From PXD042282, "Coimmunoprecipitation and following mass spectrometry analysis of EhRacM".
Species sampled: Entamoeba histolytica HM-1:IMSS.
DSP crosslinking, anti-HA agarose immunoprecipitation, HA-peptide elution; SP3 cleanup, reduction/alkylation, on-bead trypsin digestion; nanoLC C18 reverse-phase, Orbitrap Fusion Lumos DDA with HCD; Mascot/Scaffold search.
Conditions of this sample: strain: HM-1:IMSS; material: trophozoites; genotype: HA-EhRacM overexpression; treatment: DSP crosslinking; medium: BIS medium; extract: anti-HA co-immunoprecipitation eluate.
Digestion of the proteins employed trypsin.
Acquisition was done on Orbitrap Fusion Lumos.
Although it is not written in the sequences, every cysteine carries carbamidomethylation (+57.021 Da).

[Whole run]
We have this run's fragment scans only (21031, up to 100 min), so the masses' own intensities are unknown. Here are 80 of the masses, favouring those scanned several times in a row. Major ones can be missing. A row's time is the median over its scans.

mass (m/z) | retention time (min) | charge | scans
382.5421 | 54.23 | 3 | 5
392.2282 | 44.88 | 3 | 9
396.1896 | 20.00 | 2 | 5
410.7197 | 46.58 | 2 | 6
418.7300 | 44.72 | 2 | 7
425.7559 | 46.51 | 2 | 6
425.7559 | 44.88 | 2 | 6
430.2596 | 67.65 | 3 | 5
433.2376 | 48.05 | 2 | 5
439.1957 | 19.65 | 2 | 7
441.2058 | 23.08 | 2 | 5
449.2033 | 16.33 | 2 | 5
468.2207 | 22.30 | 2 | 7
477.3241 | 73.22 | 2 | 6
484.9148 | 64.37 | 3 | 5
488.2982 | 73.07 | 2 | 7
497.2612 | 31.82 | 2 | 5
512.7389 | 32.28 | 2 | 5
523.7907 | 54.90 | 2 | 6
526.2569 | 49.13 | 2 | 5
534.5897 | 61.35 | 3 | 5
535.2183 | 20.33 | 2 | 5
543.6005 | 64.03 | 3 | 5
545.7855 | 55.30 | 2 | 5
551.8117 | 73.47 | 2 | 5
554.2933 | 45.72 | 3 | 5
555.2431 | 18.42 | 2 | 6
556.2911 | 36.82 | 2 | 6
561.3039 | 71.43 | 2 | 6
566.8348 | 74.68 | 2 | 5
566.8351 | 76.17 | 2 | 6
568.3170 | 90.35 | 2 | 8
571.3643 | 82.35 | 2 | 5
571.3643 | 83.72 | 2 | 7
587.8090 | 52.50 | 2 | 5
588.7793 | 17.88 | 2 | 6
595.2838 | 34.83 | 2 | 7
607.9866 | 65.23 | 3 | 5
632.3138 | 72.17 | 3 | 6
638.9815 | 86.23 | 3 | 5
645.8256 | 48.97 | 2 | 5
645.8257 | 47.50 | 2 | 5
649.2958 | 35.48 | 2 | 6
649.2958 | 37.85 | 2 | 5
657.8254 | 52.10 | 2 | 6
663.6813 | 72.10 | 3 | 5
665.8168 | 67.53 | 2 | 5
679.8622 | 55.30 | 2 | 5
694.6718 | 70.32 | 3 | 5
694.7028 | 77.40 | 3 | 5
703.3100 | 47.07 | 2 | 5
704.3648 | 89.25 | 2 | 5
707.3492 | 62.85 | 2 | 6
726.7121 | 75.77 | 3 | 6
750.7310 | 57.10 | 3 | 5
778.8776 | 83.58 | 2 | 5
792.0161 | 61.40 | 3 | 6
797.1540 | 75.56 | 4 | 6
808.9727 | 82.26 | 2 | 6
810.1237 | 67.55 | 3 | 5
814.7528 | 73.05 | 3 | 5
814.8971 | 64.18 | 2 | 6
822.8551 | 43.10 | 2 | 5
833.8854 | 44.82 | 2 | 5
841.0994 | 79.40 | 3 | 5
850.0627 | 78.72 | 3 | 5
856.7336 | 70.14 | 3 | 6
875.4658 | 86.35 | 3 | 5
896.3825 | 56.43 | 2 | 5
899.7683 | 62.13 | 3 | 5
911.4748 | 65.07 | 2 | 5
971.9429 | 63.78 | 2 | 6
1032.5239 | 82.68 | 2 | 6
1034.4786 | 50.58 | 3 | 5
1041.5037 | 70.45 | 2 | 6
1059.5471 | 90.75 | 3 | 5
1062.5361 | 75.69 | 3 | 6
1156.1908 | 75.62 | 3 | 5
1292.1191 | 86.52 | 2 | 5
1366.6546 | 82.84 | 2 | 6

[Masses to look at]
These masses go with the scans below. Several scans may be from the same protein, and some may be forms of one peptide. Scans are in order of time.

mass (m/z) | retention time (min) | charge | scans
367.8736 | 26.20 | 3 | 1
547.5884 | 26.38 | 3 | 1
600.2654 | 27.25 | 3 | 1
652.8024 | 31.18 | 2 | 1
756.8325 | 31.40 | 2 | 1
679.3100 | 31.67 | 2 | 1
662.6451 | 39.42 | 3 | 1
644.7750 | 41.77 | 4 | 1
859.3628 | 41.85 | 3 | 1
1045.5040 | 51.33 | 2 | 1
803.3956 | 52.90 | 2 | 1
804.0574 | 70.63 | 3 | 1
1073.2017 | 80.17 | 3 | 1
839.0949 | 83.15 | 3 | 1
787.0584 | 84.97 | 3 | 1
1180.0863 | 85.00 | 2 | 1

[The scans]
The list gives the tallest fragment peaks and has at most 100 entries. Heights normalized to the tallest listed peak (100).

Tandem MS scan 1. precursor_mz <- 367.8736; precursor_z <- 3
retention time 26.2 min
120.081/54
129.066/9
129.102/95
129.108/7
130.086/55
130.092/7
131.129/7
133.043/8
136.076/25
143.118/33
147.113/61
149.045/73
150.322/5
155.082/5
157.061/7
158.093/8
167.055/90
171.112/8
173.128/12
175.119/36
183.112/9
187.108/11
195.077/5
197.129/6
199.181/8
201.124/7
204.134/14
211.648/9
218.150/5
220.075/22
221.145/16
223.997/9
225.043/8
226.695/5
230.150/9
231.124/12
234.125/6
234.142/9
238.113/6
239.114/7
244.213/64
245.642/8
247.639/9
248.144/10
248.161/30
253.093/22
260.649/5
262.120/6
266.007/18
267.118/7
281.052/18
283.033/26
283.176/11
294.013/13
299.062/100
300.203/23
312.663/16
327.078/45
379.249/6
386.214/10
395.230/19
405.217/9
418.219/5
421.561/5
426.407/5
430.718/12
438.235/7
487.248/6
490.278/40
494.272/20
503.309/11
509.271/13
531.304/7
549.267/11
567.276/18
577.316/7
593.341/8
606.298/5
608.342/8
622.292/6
Peaks accounted for:
y1 +K: 147.113
y2 +T: 248.161
y3 +F: 395.230
y4 +N: 509.271
y5 +V: 608.342
y7++ +HD: 430.718
b3 +LKH: 379.249
b4 +D: 494.272
b4++: 247.639
b5 +V: 593.341
y1-H2O: 129.102
y1-NH3: 130.086
y2-H2O: 230.150
immonium F: 120.081
Rank 1: LKHDVNFTK - firm

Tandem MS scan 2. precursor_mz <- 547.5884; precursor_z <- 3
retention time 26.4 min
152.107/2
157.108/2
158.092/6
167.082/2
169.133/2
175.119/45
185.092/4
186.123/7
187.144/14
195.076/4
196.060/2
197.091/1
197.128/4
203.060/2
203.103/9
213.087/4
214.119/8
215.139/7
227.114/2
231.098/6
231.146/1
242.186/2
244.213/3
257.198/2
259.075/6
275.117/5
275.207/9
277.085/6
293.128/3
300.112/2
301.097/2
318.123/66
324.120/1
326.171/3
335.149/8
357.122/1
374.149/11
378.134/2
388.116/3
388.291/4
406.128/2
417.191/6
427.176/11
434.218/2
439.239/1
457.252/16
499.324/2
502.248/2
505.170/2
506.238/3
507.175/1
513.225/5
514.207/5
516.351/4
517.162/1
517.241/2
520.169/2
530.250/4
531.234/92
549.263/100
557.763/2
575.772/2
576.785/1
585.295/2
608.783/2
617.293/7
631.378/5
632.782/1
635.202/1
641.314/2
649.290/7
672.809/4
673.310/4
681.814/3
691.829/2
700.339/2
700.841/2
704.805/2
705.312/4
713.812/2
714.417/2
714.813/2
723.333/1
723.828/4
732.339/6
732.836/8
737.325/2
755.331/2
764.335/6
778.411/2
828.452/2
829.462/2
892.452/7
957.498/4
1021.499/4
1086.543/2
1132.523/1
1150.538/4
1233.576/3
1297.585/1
Peaks accounted for:
y2 +KK: 275.207
y3 +L: 388.291
y4 +Q: 516.351
y5 +D: 631.378
y6 +M(+15.99): 778.411
y7 +N: 892.452
y8 +E: 1021.499
y9 +E: 1150.538
y9++: 575.772
y10 +M(+15.99): 1297.585
y10++: 649.290
y11++ +E: 713.812
y12++ +T: 764.335
b2 +IT: 215.139
y2-H2O: 257.198
y4-NH3: 499.324
y6-CH4SO: 714.417
y7-CH4SO: 828.452
y8-CH4SO: 957.498
y8-H2O++: 502.248
y9-CH4SO: 1086.543
y9-H2O: 1132.523
y10-CH4SO: 1233.576
y10-CH4SO++: 617.293
y11-CH4SO++: 681.814
y11-H2O++: 704.805
y12-CH4SO++: 732.339
y12-H2O++: 755.331
b2-H2O: 197.128
b3-H2O: 326.171
a2: 187.144
y12-CH4SO++ M+1: 732.836
y7-CH4SO M+1: 829.462
Rank 1: ITEM(+15.99)EENM(+15.99)DQLKK - good

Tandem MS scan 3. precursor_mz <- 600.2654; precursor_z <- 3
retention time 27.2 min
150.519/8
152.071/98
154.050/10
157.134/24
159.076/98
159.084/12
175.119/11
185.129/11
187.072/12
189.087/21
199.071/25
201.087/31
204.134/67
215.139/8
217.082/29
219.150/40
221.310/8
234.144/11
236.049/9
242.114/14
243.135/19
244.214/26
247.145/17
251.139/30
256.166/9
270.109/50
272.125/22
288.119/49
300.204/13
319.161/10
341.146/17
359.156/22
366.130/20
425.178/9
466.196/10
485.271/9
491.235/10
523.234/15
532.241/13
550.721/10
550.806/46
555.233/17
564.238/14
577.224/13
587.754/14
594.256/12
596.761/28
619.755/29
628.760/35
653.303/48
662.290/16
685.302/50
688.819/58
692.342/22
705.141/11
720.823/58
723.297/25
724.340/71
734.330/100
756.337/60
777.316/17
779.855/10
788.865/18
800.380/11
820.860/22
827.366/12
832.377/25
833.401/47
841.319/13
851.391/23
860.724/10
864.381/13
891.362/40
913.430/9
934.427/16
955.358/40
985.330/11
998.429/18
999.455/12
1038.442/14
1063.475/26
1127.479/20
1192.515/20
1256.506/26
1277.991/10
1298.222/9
Peaks accounted for:
y2 +GK: 204.134
y3 +D: 319.161
y4 +M(+15.99): 466.196
y5 +Q: 594.256
y6 +E: 723.297
y7 +K: 851.391
y8 +M(+15.99): 998.429
y9 +E: 1127.479
y9++: 564.238
y10 +E: 1256.506
y10++: 628.760
y11++ +L: 685.302
y12++ +A: 720.823
y13++ +A: 756.337
y14++ +E: 820.860
y15++ +S: 864.381
b2 +AS: 159.076
b3 +E: 288.119
b4 +A: 359.156
y5-NH3: 577.224
y8-CH4SO: 934.427
y9-CH4SO: 1063.475
y9-CH4SO++: 532.241
y9-H2O++: 555.233
y10-CH4SO: 1192.515
y10-CH4SO++: 596.761
y10-H2O++: 619.755
y11-CH4SO++: 653.303
y12-CH4SO++: 688.819
y13-CH4SO++: 724.340
y14-CH4SO++: 788.865
y15-CH4SO++: 832.377
b3-H2O: 270.109
b4-H2O: 341.146
AAL internal: 256.166
EAA internal: 272.125
Rank 1: ASEAALEEM(+15.99)KEQM(+15.99)DGK - firm

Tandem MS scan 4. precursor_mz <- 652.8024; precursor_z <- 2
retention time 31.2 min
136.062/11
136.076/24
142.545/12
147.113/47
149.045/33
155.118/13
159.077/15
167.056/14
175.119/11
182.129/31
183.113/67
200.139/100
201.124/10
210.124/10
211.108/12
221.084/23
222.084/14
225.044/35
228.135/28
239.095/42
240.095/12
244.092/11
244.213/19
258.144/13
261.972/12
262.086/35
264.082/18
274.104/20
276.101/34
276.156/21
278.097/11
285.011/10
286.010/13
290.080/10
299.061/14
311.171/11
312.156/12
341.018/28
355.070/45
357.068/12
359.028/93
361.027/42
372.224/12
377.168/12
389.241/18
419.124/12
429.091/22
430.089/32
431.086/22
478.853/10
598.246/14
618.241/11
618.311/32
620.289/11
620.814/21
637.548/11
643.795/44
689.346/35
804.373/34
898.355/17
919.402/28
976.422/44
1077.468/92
Peaks accounted for:
y1 +K: 147.113
y2 +E: 276.156
y3 +L: 389.241
y5 +ND: 618.311
y6 +A: 689.346
y7 +D: 804.373
y8 +D: 919.402
y9 +G: 976.422
y10 +T: 1077.468
b2 +QV: 228.135
y2-H2O: 258.144
b2-H2O: 210.124
b2-NH3: 211.108
b3-H2O: 311.171
b3-NH3: 312.156
b6-H2O: 598.246
b9-H2O: 898.355
a2: 200.139
p-H2O++: 643.795
TGD internal: 274.104
Rank 1: QVTGDDANDLEK - firm

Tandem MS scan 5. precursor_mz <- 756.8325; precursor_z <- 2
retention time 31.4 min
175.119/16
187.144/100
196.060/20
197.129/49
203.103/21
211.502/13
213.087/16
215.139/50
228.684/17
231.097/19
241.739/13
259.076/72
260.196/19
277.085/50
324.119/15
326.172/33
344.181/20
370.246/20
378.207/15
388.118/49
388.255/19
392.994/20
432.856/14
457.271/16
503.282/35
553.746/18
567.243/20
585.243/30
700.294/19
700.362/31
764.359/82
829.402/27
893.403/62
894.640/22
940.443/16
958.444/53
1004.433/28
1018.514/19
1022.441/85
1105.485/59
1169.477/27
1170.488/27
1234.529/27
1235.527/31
Against scan 2, this peptide measures about 128.09 Da lighter. Shared peaks include that scan's b2. Shifted by that mass: scan 2's y3 to 260.196 (y2 here), y4 to 388.255 (y3 here), y5 to 503.282 (y4 here), y7 to 764.359 (y6 here), y8 to 893.403 (y7 here).
Peaks accounted for:
y2 +LK: 260.196
y3 +Q: 388.255
y4 +D: 503.282
y6 +NM(+15.99): 764.359
y7 +E: 893.403
y8 +E: 1022.441
y9 +M(+15.99): 1169.477
y9++: 585.243
y11++ +TE: 700.294
b2 +IT: 215.139
b3 +E: 344.181
y3-H2O: 370.246
y6-CH4SO: 700.362
y7-CH4SO: 829.402
y8-CH4SO: 958.444
y8-H2O: 1004.433
y9-CH4SO: 1105.485
y10-CH4SO: 1234.529
b2-H2O: 197.129
b3-H2O: 326.172
a2: 187.144
TE-CO internal: 203.103
TE-H2O internal: 213.087
TE internal: 231.097
EM(+15.99)-H2O internal: 259.076
EM(+15.99) internal: 277.085
y9 M+1: 1170.488
y10-CH4SO M+1: 1235.527
Rank 1: ITEM(+15.99)EENM(+15.99)DQLK - firm

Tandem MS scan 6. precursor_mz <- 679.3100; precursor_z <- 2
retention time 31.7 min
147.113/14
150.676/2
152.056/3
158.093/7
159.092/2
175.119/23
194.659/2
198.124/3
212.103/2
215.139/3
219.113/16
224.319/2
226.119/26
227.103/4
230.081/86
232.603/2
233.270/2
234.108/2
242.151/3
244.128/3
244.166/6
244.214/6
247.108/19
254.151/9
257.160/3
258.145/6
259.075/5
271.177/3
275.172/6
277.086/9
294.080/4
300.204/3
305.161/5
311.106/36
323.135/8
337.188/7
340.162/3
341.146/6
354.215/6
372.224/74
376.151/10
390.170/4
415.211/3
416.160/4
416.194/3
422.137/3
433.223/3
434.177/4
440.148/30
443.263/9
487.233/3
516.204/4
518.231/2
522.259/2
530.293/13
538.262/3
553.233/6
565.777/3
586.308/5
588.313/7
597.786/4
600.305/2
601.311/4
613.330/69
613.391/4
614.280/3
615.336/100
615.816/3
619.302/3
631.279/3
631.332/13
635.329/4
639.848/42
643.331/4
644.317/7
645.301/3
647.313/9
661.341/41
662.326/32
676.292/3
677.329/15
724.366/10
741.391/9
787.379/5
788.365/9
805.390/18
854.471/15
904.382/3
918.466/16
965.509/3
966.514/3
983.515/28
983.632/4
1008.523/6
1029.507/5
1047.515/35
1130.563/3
Peaks accounted for:
y1 +K: 147.113
y2 +Q: 275.172
y3 +P: 372.224
y4 +A: 443.263
y5 +S: 530.293
y6 +M(+15.99): 677.329
y7 +Q: 805.390
y8 +L: 918.466
y9 +E: 1047.515
b2 +YM(+15.99): 311.106
b3 +E: 440.148
b4 +L: 553.233
y2-H2O: 257.160
y2-NH3: 258.145
y3-H2O: 354.215
y6-CH4SO: 613.330
y7-CH4SO: 741.391
y7-H2O: 787.379
y7-NH3: 788.365
y8-CH4SO: 854.471
y9-CH4SO: 983.515
y9-H2O: 1029.507
b2-CH4SO: 247.108
b3-CH4SO: 376.151
b3-H2O: 422.137
p-CH4SO++: 647.313
M(+15.99)EL internal: 390.170
M(+15.99)ELQ internal: 518.231
Rank 1: YM(+15.99)ELQM(+15.99)SAPQK - firm

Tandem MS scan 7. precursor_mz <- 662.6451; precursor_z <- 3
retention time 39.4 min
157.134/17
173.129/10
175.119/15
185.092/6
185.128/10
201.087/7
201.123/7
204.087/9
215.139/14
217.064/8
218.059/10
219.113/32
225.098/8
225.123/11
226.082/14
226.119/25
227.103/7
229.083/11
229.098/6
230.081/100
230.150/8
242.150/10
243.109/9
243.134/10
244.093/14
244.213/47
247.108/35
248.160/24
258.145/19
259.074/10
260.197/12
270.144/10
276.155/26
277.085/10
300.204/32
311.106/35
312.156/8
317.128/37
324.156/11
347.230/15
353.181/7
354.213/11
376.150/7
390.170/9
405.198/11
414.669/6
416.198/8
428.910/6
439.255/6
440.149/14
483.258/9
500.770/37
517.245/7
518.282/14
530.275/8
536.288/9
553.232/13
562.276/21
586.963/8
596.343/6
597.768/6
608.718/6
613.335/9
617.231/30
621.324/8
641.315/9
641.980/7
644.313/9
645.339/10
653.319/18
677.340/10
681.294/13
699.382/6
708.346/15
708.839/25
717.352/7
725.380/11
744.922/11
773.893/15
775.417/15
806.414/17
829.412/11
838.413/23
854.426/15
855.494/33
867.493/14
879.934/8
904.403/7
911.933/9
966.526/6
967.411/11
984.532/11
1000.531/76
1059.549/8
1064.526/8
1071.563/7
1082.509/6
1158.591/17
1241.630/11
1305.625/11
Relative to scan 6, this peptide measures about 628.31 Da heavier. The peaks in common include that scan's b2, b3 and b4. Moved by the same mass: that scan's y1 to 775.417 (y6 here), y3 to 1000.531 (y8 here), y4 to 1071.563 (y9 here), y5 to 1158.591 (y10 here), y6 to 1305.625 (y11 here).
Peaks accounted for:
y2 +EK: 276.155
y3 +E: 405.198
y4 +I: 518.282
y6 +KE: 775.417
y8 +PQ: 1000.531
y8++: 500.770
y9 +A: 1071.563
y9++: 536.288
y10 +S: 1158.591
y11 +M(+15.99): 1305.625
y11++: 653.319
y12++ +Q: 717.352
y13++ +L: 773.893
y14++ +E: 838.413
y15++ +M(+15.99): 911.933
b2 +YM(+15.99): 311.106
b3 +E: 440.149
b4 +L: 553.232
b5 +Q: 681.294
y2-H2O: 258.145
y11-CH4SO: 1241.630
y11-CH4SO++: 621.324
y11-H2O++: 644.313
y12-H2O++: 708.346
y12-NH3++: 708.839
y14-CH4SO++: 806.414
y14-H2O++: 829.412
y15-CH4SO++: 879.934
b2-CH4SO: 247.108
b3-CH4SO: 376.150
p-CH4SO+++: 641.315
PQK internal: 354.213
M(+15.99)EL internal: 390.170
PQKE internal: 483.258
PQKEI internal: 596.343
PQKEIE internal: 725.380
Rank 1: YM(+15.99)ELQM(+15.99)SAPQKEIEEK - firm

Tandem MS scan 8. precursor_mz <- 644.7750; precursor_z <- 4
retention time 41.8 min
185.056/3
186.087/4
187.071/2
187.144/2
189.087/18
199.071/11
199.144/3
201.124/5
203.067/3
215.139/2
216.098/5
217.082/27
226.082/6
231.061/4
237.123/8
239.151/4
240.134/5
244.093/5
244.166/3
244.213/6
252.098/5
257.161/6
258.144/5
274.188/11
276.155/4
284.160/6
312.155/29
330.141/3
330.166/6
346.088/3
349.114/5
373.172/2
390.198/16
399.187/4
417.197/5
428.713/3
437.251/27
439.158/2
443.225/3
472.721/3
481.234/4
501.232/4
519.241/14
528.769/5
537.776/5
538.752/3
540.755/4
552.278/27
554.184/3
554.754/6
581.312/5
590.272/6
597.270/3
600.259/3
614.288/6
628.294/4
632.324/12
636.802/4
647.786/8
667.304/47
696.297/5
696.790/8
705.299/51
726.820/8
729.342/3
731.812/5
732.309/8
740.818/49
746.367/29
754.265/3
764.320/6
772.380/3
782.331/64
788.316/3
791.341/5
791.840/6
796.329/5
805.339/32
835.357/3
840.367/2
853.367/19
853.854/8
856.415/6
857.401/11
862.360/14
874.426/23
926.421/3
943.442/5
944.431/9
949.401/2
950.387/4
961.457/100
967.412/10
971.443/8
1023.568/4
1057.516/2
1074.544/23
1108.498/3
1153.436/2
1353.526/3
Peaks accounted for:
y2 +VR: 274.188
y3 +Y: 437.251
y4 +D: 552.278
y5 +D: 667.304
y6 +D: 782.331
y7 +A: 853.367
y8 +N: 967.412
b2 +KQ: 257.161
b5 +NNE: 614.288
b7 +LE: 856.415
b7++: 428.713
b8 +D: 971.443
b9 +H: 1108.498
b9++: 554.754
b10++ +A: 590.272
b11++ +D: 647.786
b12++ +D: 705.299
b13++ +A: 740.818
b14++ +E: 805.339
b15++ +N: 862.360
y6-H2O: 764.320
y7-H2O: 835.357
y8-H2O: 949.401
y8-NH3: 950.387
b2-H2O: 239.151
b2-NH3: 240.134
b12-H2O++: 696.297
b12-NH3++: 696.790
b13-H2O++: 731.812
b13-NH3++: 732.309
b14-H2O++: 796.329
b15-NH3++: 853.854
a8: 943.442
NA internal: 186.087
AD internal: 187.071
DD-CO internal: 203.067
NE-CO internal: 216.098
NE-H2O internal: 226.082
DD internal: 231.061
NE internal: 244.093
DDD internal: 346.088
DHAD internal: 439.158
Rank 1: KQNNELEDHADDAENADDDYVR - firm

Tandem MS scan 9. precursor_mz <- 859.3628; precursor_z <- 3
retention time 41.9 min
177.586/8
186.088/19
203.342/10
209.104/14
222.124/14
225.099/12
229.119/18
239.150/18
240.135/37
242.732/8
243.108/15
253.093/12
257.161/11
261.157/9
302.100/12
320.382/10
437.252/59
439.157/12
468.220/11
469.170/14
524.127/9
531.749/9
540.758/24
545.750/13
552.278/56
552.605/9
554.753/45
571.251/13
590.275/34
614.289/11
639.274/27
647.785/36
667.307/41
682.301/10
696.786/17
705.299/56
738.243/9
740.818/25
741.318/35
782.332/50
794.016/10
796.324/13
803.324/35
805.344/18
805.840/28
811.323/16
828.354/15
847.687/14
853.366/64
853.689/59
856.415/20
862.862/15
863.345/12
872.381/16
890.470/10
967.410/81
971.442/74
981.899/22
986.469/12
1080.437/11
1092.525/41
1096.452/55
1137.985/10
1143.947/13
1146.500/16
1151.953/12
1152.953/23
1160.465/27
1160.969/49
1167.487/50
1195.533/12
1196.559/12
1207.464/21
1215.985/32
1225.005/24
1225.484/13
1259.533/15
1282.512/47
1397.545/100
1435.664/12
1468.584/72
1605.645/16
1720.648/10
Same neutral mass as scan 8, at another charge and at about the same time. Recurring here: scan 8's b13++, b14++, y3, y4, y5, y6, y7 and y8.
Peaks accounted for:
y3 +YVR: 437.252
y4 +D: 552.278
y5 +D: 667.307
y6 +D: 782.332
y7 +A: 853.366
y8 +N: 967.410
y9 +E: 1096.452
y10 +A: 1167.487
y11 +D: 1282.512
y12 +D: 1397.545
y13 +A: 1468.584
y14 +H: 1605.645
y14++: 803.324
y17++ +LED: 981.899
y20++ +NNE: 1160.465
b2 +KQ: 257.161
b5 +NNE: 614.289
b7 +LE: 856.415
b8 +D: 971.442
b9++ +H: 554.753
b10++ +A: 590.275
b11++ +D: 647.785
b12++ +D: 705.299
b13++ +A: 740.818
b14++ +E: 805.344
b20++: 1151.953
y21-NH3++: 1215.985
b2-H2O: 239.150
b2-NH3: 240.135
b4-NH3: 468.220
b9-H2O++: 545.750
b11-NH3++: 639.274
b12-NH3++: 696.786
p-NH3+++: 853.689
NA internal: 186.088
HA internal: 209.104
DH-CO internal: 225.099
QN internal: 243.108
DH internal: 253.093
ADD internal: 302.100
DHAD internal: 439.157
b13++ M+1: 741.318
b14++ M+1: 805.840
y20++ M+1: 1160.969
Rank 1: KQNNELEDHADDAENADDDYVR - firm

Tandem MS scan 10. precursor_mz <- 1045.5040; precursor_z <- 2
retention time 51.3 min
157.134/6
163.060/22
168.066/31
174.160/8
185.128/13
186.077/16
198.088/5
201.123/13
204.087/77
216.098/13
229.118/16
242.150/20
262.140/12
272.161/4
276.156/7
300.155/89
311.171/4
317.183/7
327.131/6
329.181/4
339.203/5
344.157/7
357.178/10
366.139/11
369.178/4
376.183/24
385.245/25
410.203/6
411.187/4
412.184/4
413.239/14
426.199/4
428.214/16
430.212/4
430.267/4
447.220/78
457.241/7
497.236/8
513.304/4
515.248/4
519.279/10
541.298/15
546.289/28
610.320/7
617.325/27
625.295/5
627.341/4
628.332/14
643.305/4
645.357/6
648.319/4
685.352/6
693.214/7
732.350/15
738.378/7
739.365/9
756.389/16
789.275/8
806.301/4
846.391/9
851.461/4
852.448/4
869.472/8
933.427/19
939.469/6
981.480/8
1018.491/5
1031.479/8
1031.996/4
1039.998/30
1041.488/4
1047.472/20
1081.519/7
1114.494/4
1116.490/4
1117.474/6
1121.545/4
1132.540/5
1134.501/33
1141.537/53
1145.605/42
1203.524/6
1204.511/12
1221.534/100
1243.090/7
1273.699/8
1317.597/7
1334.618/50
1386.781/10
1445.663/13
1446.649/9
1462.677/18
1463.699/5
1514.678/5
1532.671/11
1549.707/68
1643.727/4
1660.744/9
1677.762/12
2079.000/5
Peaks accounted for:
y2 +DK: 262.140
y3 +N: 376.183
y4 +A: 447.220
y5 +V: 546.289
y6 +A: 617.325
y7 +D: 732.350
y8 +N: 846.391
y9 +S: 933.427
y10 +N: 1047.472
y11 +S: 1134.501
y12 +S: 1221.534
y13 +L: 1334.618
y14 +Q: 1462.677
y15 +S: 1549.707
y16 +Q: 1677.762
b2 +IA: 185.128
b3 +D: 300.155
b4 +L: 413.239
b5 +Q: 541.298
b6 +S: 628.332
b7 +Q: 756.389
b8 +L: 869.472
y11-H2O: 1116.490
y11-NH3: 1117.474
y12-H2O: 1203.524
y12-NH3: 1204.511
y13-NH3: 1317.597
y14-NH3: 1445.663
y15-NH3: 1532.671
y16-NH3: 1660.744
b6-H2O: 610.320
b7-H2O: 738.378
b7-NH3: 739.365
b8-H2O: 851.461
b8-NH3: 852.448
a2: 157.134
a3: 272.161
a4: 385.245
a5: 513.304
QS-H2O internal: 198.088
LS internal: 201.123
QS internal: 216.098
DL internal: 229.118
LQ internal: 242.150
LQS-H2O internal: 311.171
LQS internal: 329.181
QSQ internal: 344.157
DLQ internal: 357.178
ADLQ internal: 428.214
LQSQ internal: 457.241
Rank 1: IADLQSQLSSNSNDAVANDK - firm

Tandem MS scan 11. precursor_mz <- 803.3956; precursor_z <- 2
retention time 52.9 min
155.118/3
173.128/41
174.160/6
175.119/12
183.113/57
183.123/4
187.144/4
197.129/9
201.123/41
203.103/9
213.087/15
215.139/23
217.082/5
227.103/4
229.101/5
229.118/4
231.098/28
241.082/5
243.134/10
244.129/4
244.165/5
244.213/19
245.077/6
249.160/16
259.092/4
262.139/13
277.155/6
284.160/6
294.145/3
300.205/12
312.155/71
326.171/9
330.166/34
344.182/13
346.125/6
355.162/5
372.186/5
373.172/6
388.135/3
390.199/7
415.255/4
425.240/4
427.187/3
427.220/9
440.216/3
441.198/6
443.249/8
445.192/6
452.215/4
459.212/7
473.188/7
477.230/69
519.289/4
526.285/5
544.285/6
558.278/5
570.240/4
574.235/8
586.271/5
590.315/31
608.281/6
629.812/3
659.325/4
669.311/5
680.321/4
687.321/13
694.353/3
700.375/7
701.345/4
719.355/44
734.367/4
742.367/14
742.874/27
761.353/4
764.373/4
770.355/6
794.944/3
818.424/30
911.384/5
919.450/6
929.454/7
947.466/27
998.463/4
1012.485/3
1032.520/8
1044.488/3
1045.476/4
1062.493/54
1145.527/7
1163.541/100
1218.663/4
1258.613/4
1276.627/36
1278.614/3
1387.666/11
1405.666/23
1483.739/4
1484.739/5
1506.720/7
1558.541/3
Peaks accounted for:
y2 +DK: 262.139
y3 +Q: 390.199
y4 +S: 477.230
y5 +I: 590.315
y6 +E: 719.355
y7 +V: 818.424
y8 +E: 947.466
y9 +D: 1062.493
y10 +T: 1163.541
y11 +L: 1276.627
y12 +E: 1405.666
y13 +T: 1506.720
b2 +VT: 201.123
b3 +E: 330.166
b4 +L: 443.249
b6 +TD: 659.325
y2-H2O: 244.129
y3-H2O: 372.186
y3-NH3: 373.172
y6-H2O: 701.345
y8-H2O: 929.454
y9-H2O: 1044.488
y9-NH3: 1045.476
y10-H2O: 1145.527
y11-H2O: 1258.613
y11-H2O++: 629.812
y12-H2O: 1387.666
b2-H2O: 183.113
b3-H2O: 312.155
b4-H2O: 425.240
b5-H2O: 526.285
b7-H2O: 770.355
b9-H2O: 998.463
a2: 173.128
a4: 415.255
LT-CO internal: 187.144
LT-H2O internal: 197.129
TE-CO internal: 203.103
TE-H2O internal: 213.087
LT internal: 215.139
TD internal: 217.082
EV internal: 229.118
TE internal: 231.098
EL internal: 243.134
DE internal: 245.077
TEL-H2O internal: 326.171
TEL internal: 344.182
TDE internal: 346.125
TDEV internal: 445.192
DEVE internal: 473.188
Rank 1: VTELTDEVEISQDK - firm

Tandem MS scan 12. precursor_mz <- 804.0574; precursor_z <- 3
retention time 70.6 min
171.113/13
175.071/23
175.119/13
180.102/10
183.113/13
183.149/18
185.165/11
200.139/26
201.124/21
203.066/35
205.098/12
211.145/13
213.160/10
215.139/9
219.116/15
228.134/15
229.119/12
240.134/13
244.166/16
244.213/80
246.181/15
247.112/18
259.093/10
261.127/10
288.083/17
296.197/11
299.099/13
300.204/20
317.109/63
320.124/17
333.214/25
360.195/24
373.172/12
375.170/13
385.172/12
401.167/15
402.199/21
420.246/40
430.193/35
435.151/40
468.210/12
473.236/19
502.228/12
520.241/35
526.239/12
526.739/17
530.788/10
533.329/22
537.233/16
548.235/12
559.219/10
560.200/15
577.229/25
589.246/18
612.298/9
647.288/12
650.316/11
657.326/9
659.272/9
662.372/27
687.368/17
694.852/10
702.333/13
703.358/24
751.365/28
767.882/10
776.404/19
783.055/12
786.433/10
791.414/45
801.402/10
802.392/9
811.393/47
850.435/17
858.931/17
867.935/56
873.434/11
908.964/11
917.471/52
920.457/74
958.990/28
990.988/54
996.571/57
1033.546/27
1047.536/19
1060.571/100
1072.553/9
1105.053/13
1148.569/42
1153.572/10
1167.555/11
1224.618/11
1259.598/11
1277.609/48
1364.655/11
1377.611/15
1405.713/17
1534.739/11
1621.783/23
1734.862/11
Peaks accounted for:
y2 +VK: 246.181
y3 +S: 333.214
y4 +S: 420.246
y5 +L: 533.329
y6 +E: 662.372
y7 +E: 791.414
y8 +E: 920.457
y9 +I: 1033.546
y10 +D: 1148.569
y11 +E: 1277.609
y12 +K: 1405.713
y12++: 703.358
y13 +E: 1534.739
y13++: 767.882
y14 +S: 1621.783
y14++: 811.393
y15 +L: 1734.862
y15++: 867.935
y16++ +V: 917.471
y17++ +M(+15.99): 990.988
y18++ +L: 1047.536
b2 +SD: 203.066
b3 +N: 317.109
b4 +L: 430.193
b5 +M(+15.99): 577.229
b12: 1377.611
y11-H2O: 1259.598
y14-H2O++: 802.392
y15-H2O++: 858.931
y16-NH3++: 908.964
y17-CH4SO++: 958.990
b3-H2O: 299.099
b5-H2O: 559.219
b5-NH3: 560.200
b6-CH4SO: 612.298
b6-NH3: 659.272
a2: 175.071
a4: 402.199
LS-H2O internal: 183.113
VL-CO internal: 185.165
NL-CO internal: 200.139
LS internal: 201.124
VL internal: 213.160
M(+15.99)V-CO internal: 219.116
NL internal: 228.134
DI internal: 229.119
M(+15.99)V internal: 247.112
EE internal: 259.093
LM(+15.99) internal: 261.127
LM(+15.99)V internal: 360.195
KED internal: 373.172
NLM(+15.99) internal: 375.170
Rank 1: SDNLM(+15.99)VLSEKEDIEEELSSVK - firm
Probably co-isolated: FGDDLPLVTINEM(+15.99)K, 2+, precursor 804.40. Ions: b2 205.098, b3 320.124, b4 435.151, y4 537.233, b5 548.235, y5 650.316, y6 751.365, y7 850.435, y9 1060.571

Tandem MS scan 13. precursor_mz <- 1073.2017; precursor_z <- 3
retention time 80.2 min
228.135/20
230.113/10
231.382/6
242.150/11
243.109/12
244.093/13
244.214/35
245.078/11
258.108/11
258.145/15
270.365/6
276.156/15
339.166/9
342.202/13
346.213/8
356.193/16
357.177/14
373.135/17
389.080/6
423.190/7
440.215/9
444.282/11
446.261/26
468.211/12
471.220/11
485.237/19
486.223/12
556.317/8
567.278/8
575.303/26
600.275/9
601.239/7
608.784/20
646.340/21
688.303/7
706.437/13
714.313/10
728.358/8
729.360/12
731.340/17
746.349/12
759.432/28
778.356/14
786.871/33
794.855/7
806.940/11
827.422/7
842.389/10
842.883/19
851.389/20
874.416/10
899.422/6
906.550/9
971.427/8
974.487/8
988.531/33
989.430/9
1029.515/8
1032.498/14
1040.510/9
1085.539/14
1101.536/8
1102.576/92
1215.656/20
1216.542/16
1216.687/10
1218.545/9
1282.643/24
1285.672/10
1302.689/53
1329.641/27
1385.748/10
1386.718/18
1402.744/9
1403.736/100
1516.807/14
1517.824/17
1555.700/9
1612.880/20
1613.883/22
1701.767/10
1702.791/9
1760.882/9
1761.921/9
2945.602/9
Peaks accounted for:
y2 +EK: 276.156
y4 +AV: 446.261
y5 +E: 575.303
y6 +A: 646.340
y7 +L: 759.432
y9 +TQ: 988.531
y10 +N: 1102.576
y11 +I: 1215.656
y12 +S: 1302.689
y13 +T: 1403.736
y14 +I: 1516.807
y16 +DE: 1760.882
b2 +LN: 228.135
b3 +Q: 356.193
b4 +E: 485.237
b6 +VM(+15.99): 731.340
b9 +KNQ: 1101.536
b10++ +D: 608.784
b11 +L: 1329.641
b12++ +Q: 729.360
b13++ +D: 786.871
b14 +E: 1701.767
b14++: 851.389
y2-H2O: 258.145
y10-NH3: 1085.539
y12-NH3: 1285.672
y13-NH3: 1386.718
b3-NH3: 339.166
b4-NH3: 468.211
b5-NH3: 567.278
b6-NH3: 714.313
b10-NH3++: 600.275
b13-NH3: 1555.700
b13-NH3++: 778.356
b14-H2O++: 842.389
b14-NH3++: 842.883
b15-NH3++: 899.422
TQ internal: 230.113
LQ internal: 242.150
NQ internal: 243.109
QD internal: 244.093
DE internal: 245.078
QE internal: 258.108
QEV internal: 357.177
QDE internal: 373.135
NQEV internal: 471.220
LQDE internal: 486.223
Rank 1: LNQEVM(+15.99)KNQDLQDEITSINTQLAEAVEK - firm

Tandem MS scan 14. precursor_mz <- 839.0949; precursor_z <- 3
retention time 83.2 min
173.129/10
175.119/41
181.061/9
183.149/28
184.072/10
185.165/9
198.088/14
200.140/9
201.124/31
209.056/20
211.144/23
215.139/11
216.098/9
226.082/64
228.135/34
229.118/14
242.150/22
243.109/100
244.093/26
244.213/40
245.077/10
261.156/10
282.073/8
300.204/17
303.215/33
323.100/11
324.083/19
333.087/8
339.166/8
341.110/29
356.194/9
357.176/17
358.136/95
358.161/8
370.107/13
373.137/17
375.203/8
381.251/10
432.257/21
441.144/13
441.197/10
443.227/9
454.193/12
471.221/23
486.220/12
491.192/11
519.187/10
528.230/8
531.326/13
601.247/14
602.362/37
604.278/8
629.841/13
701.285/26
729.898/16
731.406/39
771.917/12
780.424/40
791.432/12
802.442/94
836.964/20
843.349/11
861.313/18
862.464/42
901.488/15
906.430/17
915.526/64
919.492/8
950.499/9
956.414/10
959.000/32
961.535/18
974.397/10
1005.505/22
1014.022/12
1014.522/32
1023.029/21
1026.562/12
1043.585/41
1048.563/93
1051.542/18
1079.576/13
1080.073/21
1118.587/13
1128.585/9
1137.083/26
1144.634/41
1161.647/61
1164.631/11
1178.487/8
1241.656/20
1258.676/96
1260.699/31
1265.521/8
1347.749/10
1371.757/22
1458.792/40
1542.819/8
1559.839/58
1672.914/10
Peaks accounted for:
y1 +R: 175.119
y2 +K: 303.215
y3 +E: 432.257
y4 +V: 531.326
y5 +A: 602.362
y6 +E: 731.406
y7 +A: 802.442
y8 +L: 915.526
y9 +Q: 1043.585
y10 +T: 1144.634
y11 +N: 1258.676
y11++: 629.841
y12 +I: 1371.757
y13 +S: 1458.792
y13++: 729.898
y14 +T: 1559.839
y14++: 780.424
y15 +I: 1672.914
y15++: 836.964
y16++ +E: 901.488
y17++ +D: 959.000
y18++ +Q: 1023.029
y19++ +L: 1079.576
y20++ +D: 1137.083
b2 +NQ: 243.109
b3 +D: 358.136
b4 +L: 471.221
b7 +QDE: 843.349
y9-NH3: 1026.562
y11-NH3: 1241.656
y14-NH3: 1542.819
y14-NH3++: 771.917
y18-H2O++: 1014.022
y18-NH3++: 1014.522
b2-NH3: 226.082
b3-NH3: 341.110
b4-NH3: 454.193
a4: 443.227
SI-CO internal: 173.129
NT-H2O internal: 198.088
IN-CO internal: 200.140
SI internal: 201.124
IT internal: 215.139
NT internal: 216.098
IN internal: 228.135
DL internal: 229.118
LQ internal: 242.150
QD internal: 244.093
DE internal: 245.077
QDL internal: 357.176
DEI internal: 358.161
QDE internal: 373.137
LQDE internal: 486.220
y19++ M+1: 1080.073
Rank 1: NQDLQDEITSINTQLAEAVEKR - firm

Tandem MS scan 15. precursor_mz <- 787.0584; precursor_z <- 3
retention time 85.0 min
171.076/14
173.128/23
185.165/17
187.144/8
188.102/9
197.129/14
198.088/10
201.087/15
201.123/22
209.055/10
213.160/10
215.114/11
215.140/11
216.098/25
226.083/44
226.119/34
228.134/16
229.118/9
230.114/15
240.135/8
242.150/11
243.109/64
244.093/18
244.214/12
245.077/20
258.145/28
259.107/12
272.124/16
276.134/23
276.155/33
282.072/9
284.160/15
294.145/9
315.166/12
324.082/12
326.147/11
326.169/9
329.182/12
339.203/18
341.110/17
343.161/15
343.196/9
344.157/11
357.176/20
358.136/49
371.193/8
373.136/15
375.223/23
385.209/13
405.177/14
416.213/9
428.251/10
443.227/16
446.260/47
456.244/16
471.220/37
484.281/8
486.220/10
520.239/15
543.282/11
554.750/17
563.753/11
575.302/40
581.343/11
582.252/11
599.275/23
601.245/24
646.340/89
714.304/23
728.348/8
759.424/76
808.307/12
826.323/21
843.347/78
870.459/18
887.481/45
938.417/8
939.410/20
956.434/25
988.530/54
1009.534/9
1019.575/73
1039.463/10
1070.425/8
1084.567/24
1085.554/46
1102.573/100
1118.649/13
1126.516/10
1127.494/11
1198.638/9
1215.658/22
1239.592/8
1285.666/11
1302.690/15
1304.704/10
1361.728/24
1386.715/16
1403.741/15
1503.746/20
Against scan 14, this peptide measures about 156.11 Da lighter. Recurring here: scan 14's b2, b3, b4 and b7. Moved by the same mass: that scan's y3 to 276.155 (y2 here), y4 to 375.223 (y3 here), y5 to 446.260 (y4 here), y6 to 575.302 (y5 here), y7 to 646.340 (y6 here).
Peaks accounted for:
y2 +EK: 276.155
y3 +V: 375.223
y4 +A: 446.260
y5 +E: 575.302
y6 +A: 646.340
y7 +L: 759.424
y8 +Q: 887.481
y9 +T: 988.530
y10 +N: 1102.573
y11 +I: 1215.658
y12 +S: 1302.690
y13 +T: 1403.741
b2 +NQ: 243.109
b3 +D: 358.136
b4 +L: 471.220
b5 +Q: 599.275
b6 +D: 714.304
b7 +E: 843.347
b8 +I: 956.434
y2-H2O: 258.145
y4-H2O: 428.251
y8-NH3: 870.459
y10-H2O: 1084.567
y10-NH3: 1085.554
y10-NH3++: 543.282
y11-NH3: 1198.638
y12-NH3: 1285.666
y13-NH3: 1386.715
b2-NH3: 226.083
b3-NH3: 341.110
b5-NH3: 582.252
b7-NH3: 826.323
b8-H2O: 938.417
b8-NH3: 939.410
b9-H2O: 1039.463
b10-NH3: 1127.494
b11-H2O: 1239.592
a2: 215.114
a4: 443.227
SI-CO internal: 173.128
IT-CO internal: 187.144
NT-CO internal: 188.102
IT-H2O internal: 197.129
NT-H2O internal: 198.088
AE internal: 201.087
SI internal: 201.123
IT internal: 215.140
NT internal: 216.098
IN internal: 228.134
DL internal: 229.118
TQ internal: 230.114
LQ internal: 242.150
QD internal: 244.093
DE internal: 245.077
AEA internal: 272.124
SIN internal: 315.166
NTQ-H2O internal: 326.147
INT internal: 329.182
TQL internal: 343.196
NTQ internal: 344.157
QDL internal: 357.176
AEAV internal: 371.193
QDE internal: 373.136
LAEA internal: 385.209
TSIN internal: 416.213
LQDE internal: 486.220
Rank 1: NQDLQDEITSINTQLAEAVEK - firm

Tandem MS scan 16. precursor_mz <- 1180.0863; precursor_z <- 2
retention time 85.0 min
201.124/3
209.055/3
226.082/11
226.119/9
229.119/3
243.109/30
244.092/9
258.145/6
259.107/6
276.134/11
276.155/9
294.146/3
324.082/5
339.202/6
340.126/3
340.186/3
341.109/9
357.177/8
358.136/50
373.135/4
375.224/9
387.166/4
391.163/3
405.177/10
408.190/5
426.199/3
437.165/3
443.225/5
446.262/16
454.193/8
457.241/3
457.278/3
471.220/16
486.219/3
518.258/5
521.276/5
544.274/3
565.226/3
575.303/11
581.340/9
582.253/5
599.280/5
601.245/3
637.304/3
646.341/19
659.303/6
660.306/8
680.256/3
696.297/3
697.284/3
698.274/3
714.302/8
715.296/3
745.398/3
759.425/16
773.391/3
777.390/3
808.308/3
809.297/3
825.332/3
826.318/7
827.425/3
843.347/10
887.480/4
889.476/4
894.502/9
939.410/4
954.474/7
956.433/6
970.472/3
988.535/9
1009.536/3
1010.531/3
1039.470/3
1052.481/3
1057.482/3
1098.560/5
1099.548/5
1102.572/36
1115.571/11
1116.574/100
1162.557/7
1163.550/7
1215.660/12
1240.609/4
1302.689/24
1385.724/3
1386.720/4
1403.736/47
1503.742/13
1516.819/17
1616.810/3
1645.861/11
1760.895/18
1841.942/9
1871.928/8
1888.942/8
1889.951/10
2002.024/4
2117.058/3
The same neutral mass as scan 15, at another charge and at about the same time. Shared peaks include scan 15's y6, y7, y8, y9, y10, y11, y12 and y13.
Peaks accounted for:
y2 +EK: 276.155
y3 +V: 375.224
y4 +A: 446.262
y5 +E: 575.303
y6 +A: 646.341
y7 +L: 759.425
y8 +Q: 887.480
y9 +T: 988.535
y10 +N: 1102.572
y11 +I: 1215.660
y12 +S: 1302.689
y13 +T: 1403.736
y14 +I: 1516.819
y15 +E: 1645.861
y16 +D: 1760.895
y17 +Q: 1888.942
y18 +L: 2002.024
y19 +D: 2117.058
b2 +NQ: 243.109
b3 +D: 358.136
b4 +L: 471.220
b5 +Q: 599.280
b6 +D: 714.302
b7 +E: 843.347
b8 +I: 956.433
b9 +T: 1057.482
y2-H2O: 258.145
y13-H2O: 1385.724
y13-NH3: 1386.720
y17-NH3: 1871.928
b2-NH3: 226.082
b3-H2O: 340.126
b3-NH3: 341.109
b4-NH3: 454.193
b5-NH3: 582.253
b6-H2O: 696.297
b6-NH3: 697.284
b7-H2O: 825.332
b7-NH3: 826.318
b8-NH3: 939.410
b9-H2O: 1039.470
a4: 443.225
SI internal: 201.124
DL internal: 229.119
QD internal: 244.092
QDL internal: 357.177
QDE internal: 373.135
INTQ internal: 457.241
LQDE internal: 486.219
y17 M+1: 1889.951
Rank 1: NQDLQDEITSINTQLAEAVEK - firm

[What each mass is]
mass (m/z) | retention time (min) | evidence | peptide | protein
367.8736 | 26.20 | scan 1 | LKHDVNFTK | Myosin heavy chain (C4M3P4)
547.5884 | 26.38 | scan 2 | ITEM(+15.99)EENM(+15.99)DQLKK | Myosin heavy chain (C4M3P4)
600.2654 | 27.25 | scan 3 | ASEAALEEM(+15.99)KEQM(+15.99)DGK | Myosin heavy chain (C4M3P4)
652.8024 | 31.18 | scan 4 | QVTGDDANDLEK | Myosin heavy chain (C4M3P4)
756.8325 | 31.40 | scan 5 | ITEM(+15.99)EENM(+15.99)DQLK | Myosin heavy chain (C4M3P4)
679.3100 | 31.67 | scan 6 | YM(+15.99)ELQM(+15.99)SAPQK | Myosin heavy chain (C4M3P4)
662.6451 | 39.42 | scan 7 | YM(+15.99)ELQM(+15.99)SAPQKEIEEK | Myosin heavy chain (C4M3P4)
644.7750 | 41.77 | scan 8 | KQNNELEDHADDAENADDDYVR | Myosin heavy chain (C4M3P4)
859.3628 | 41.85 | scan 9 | KQNNELEDHADDAENADDDYVR | Myosin heavy chain (C4M3P4)
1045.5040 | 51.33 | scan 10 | IADLQSQLSSNSNDAVANDK | Myosin heavy chain (C4M3P4)
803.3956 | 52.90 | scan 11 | VTELTDEVEISQDK | Myosin heavy chain (C4M3P4)
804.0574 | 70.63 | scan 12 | SDNLM(+15.99)VLSEKEDIEEELSSVK | Myosin heavy chain (C4M3P4)
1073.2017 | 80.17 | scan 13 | LNQEVM(+15.99)KNQDLQDEITSINTQLAEAVEK | Myosin heavy chain (C4M3P4)
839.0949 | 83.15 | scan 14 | NQDLQDEITSINTQLAEAVEKR | Myosin heavy chain (C4M3P4)
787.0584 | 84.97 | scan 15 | NQDLQDEITSINTQLAEAVEK | Myosin heavy chain (C4M3P4)
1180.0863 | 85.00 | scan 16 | NQDLQDEITSINTQLAEAVEK | Myosin heavy chain (C4M3P4)

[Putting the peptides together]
- Scans 1, 2, 3, 4, 5, 6, 7, 8, 9, 10, 11, 12, 13, 14, 15 and 16: 14 peptides of Myosin heavy chain (EHI_140720, C4M3P4). These scans cover residues 841-885, 887-902, 948-967, 995-1015, 1035-1055, 1088-1101, 1111-1132 and 1151-1163 of its 1312 residues.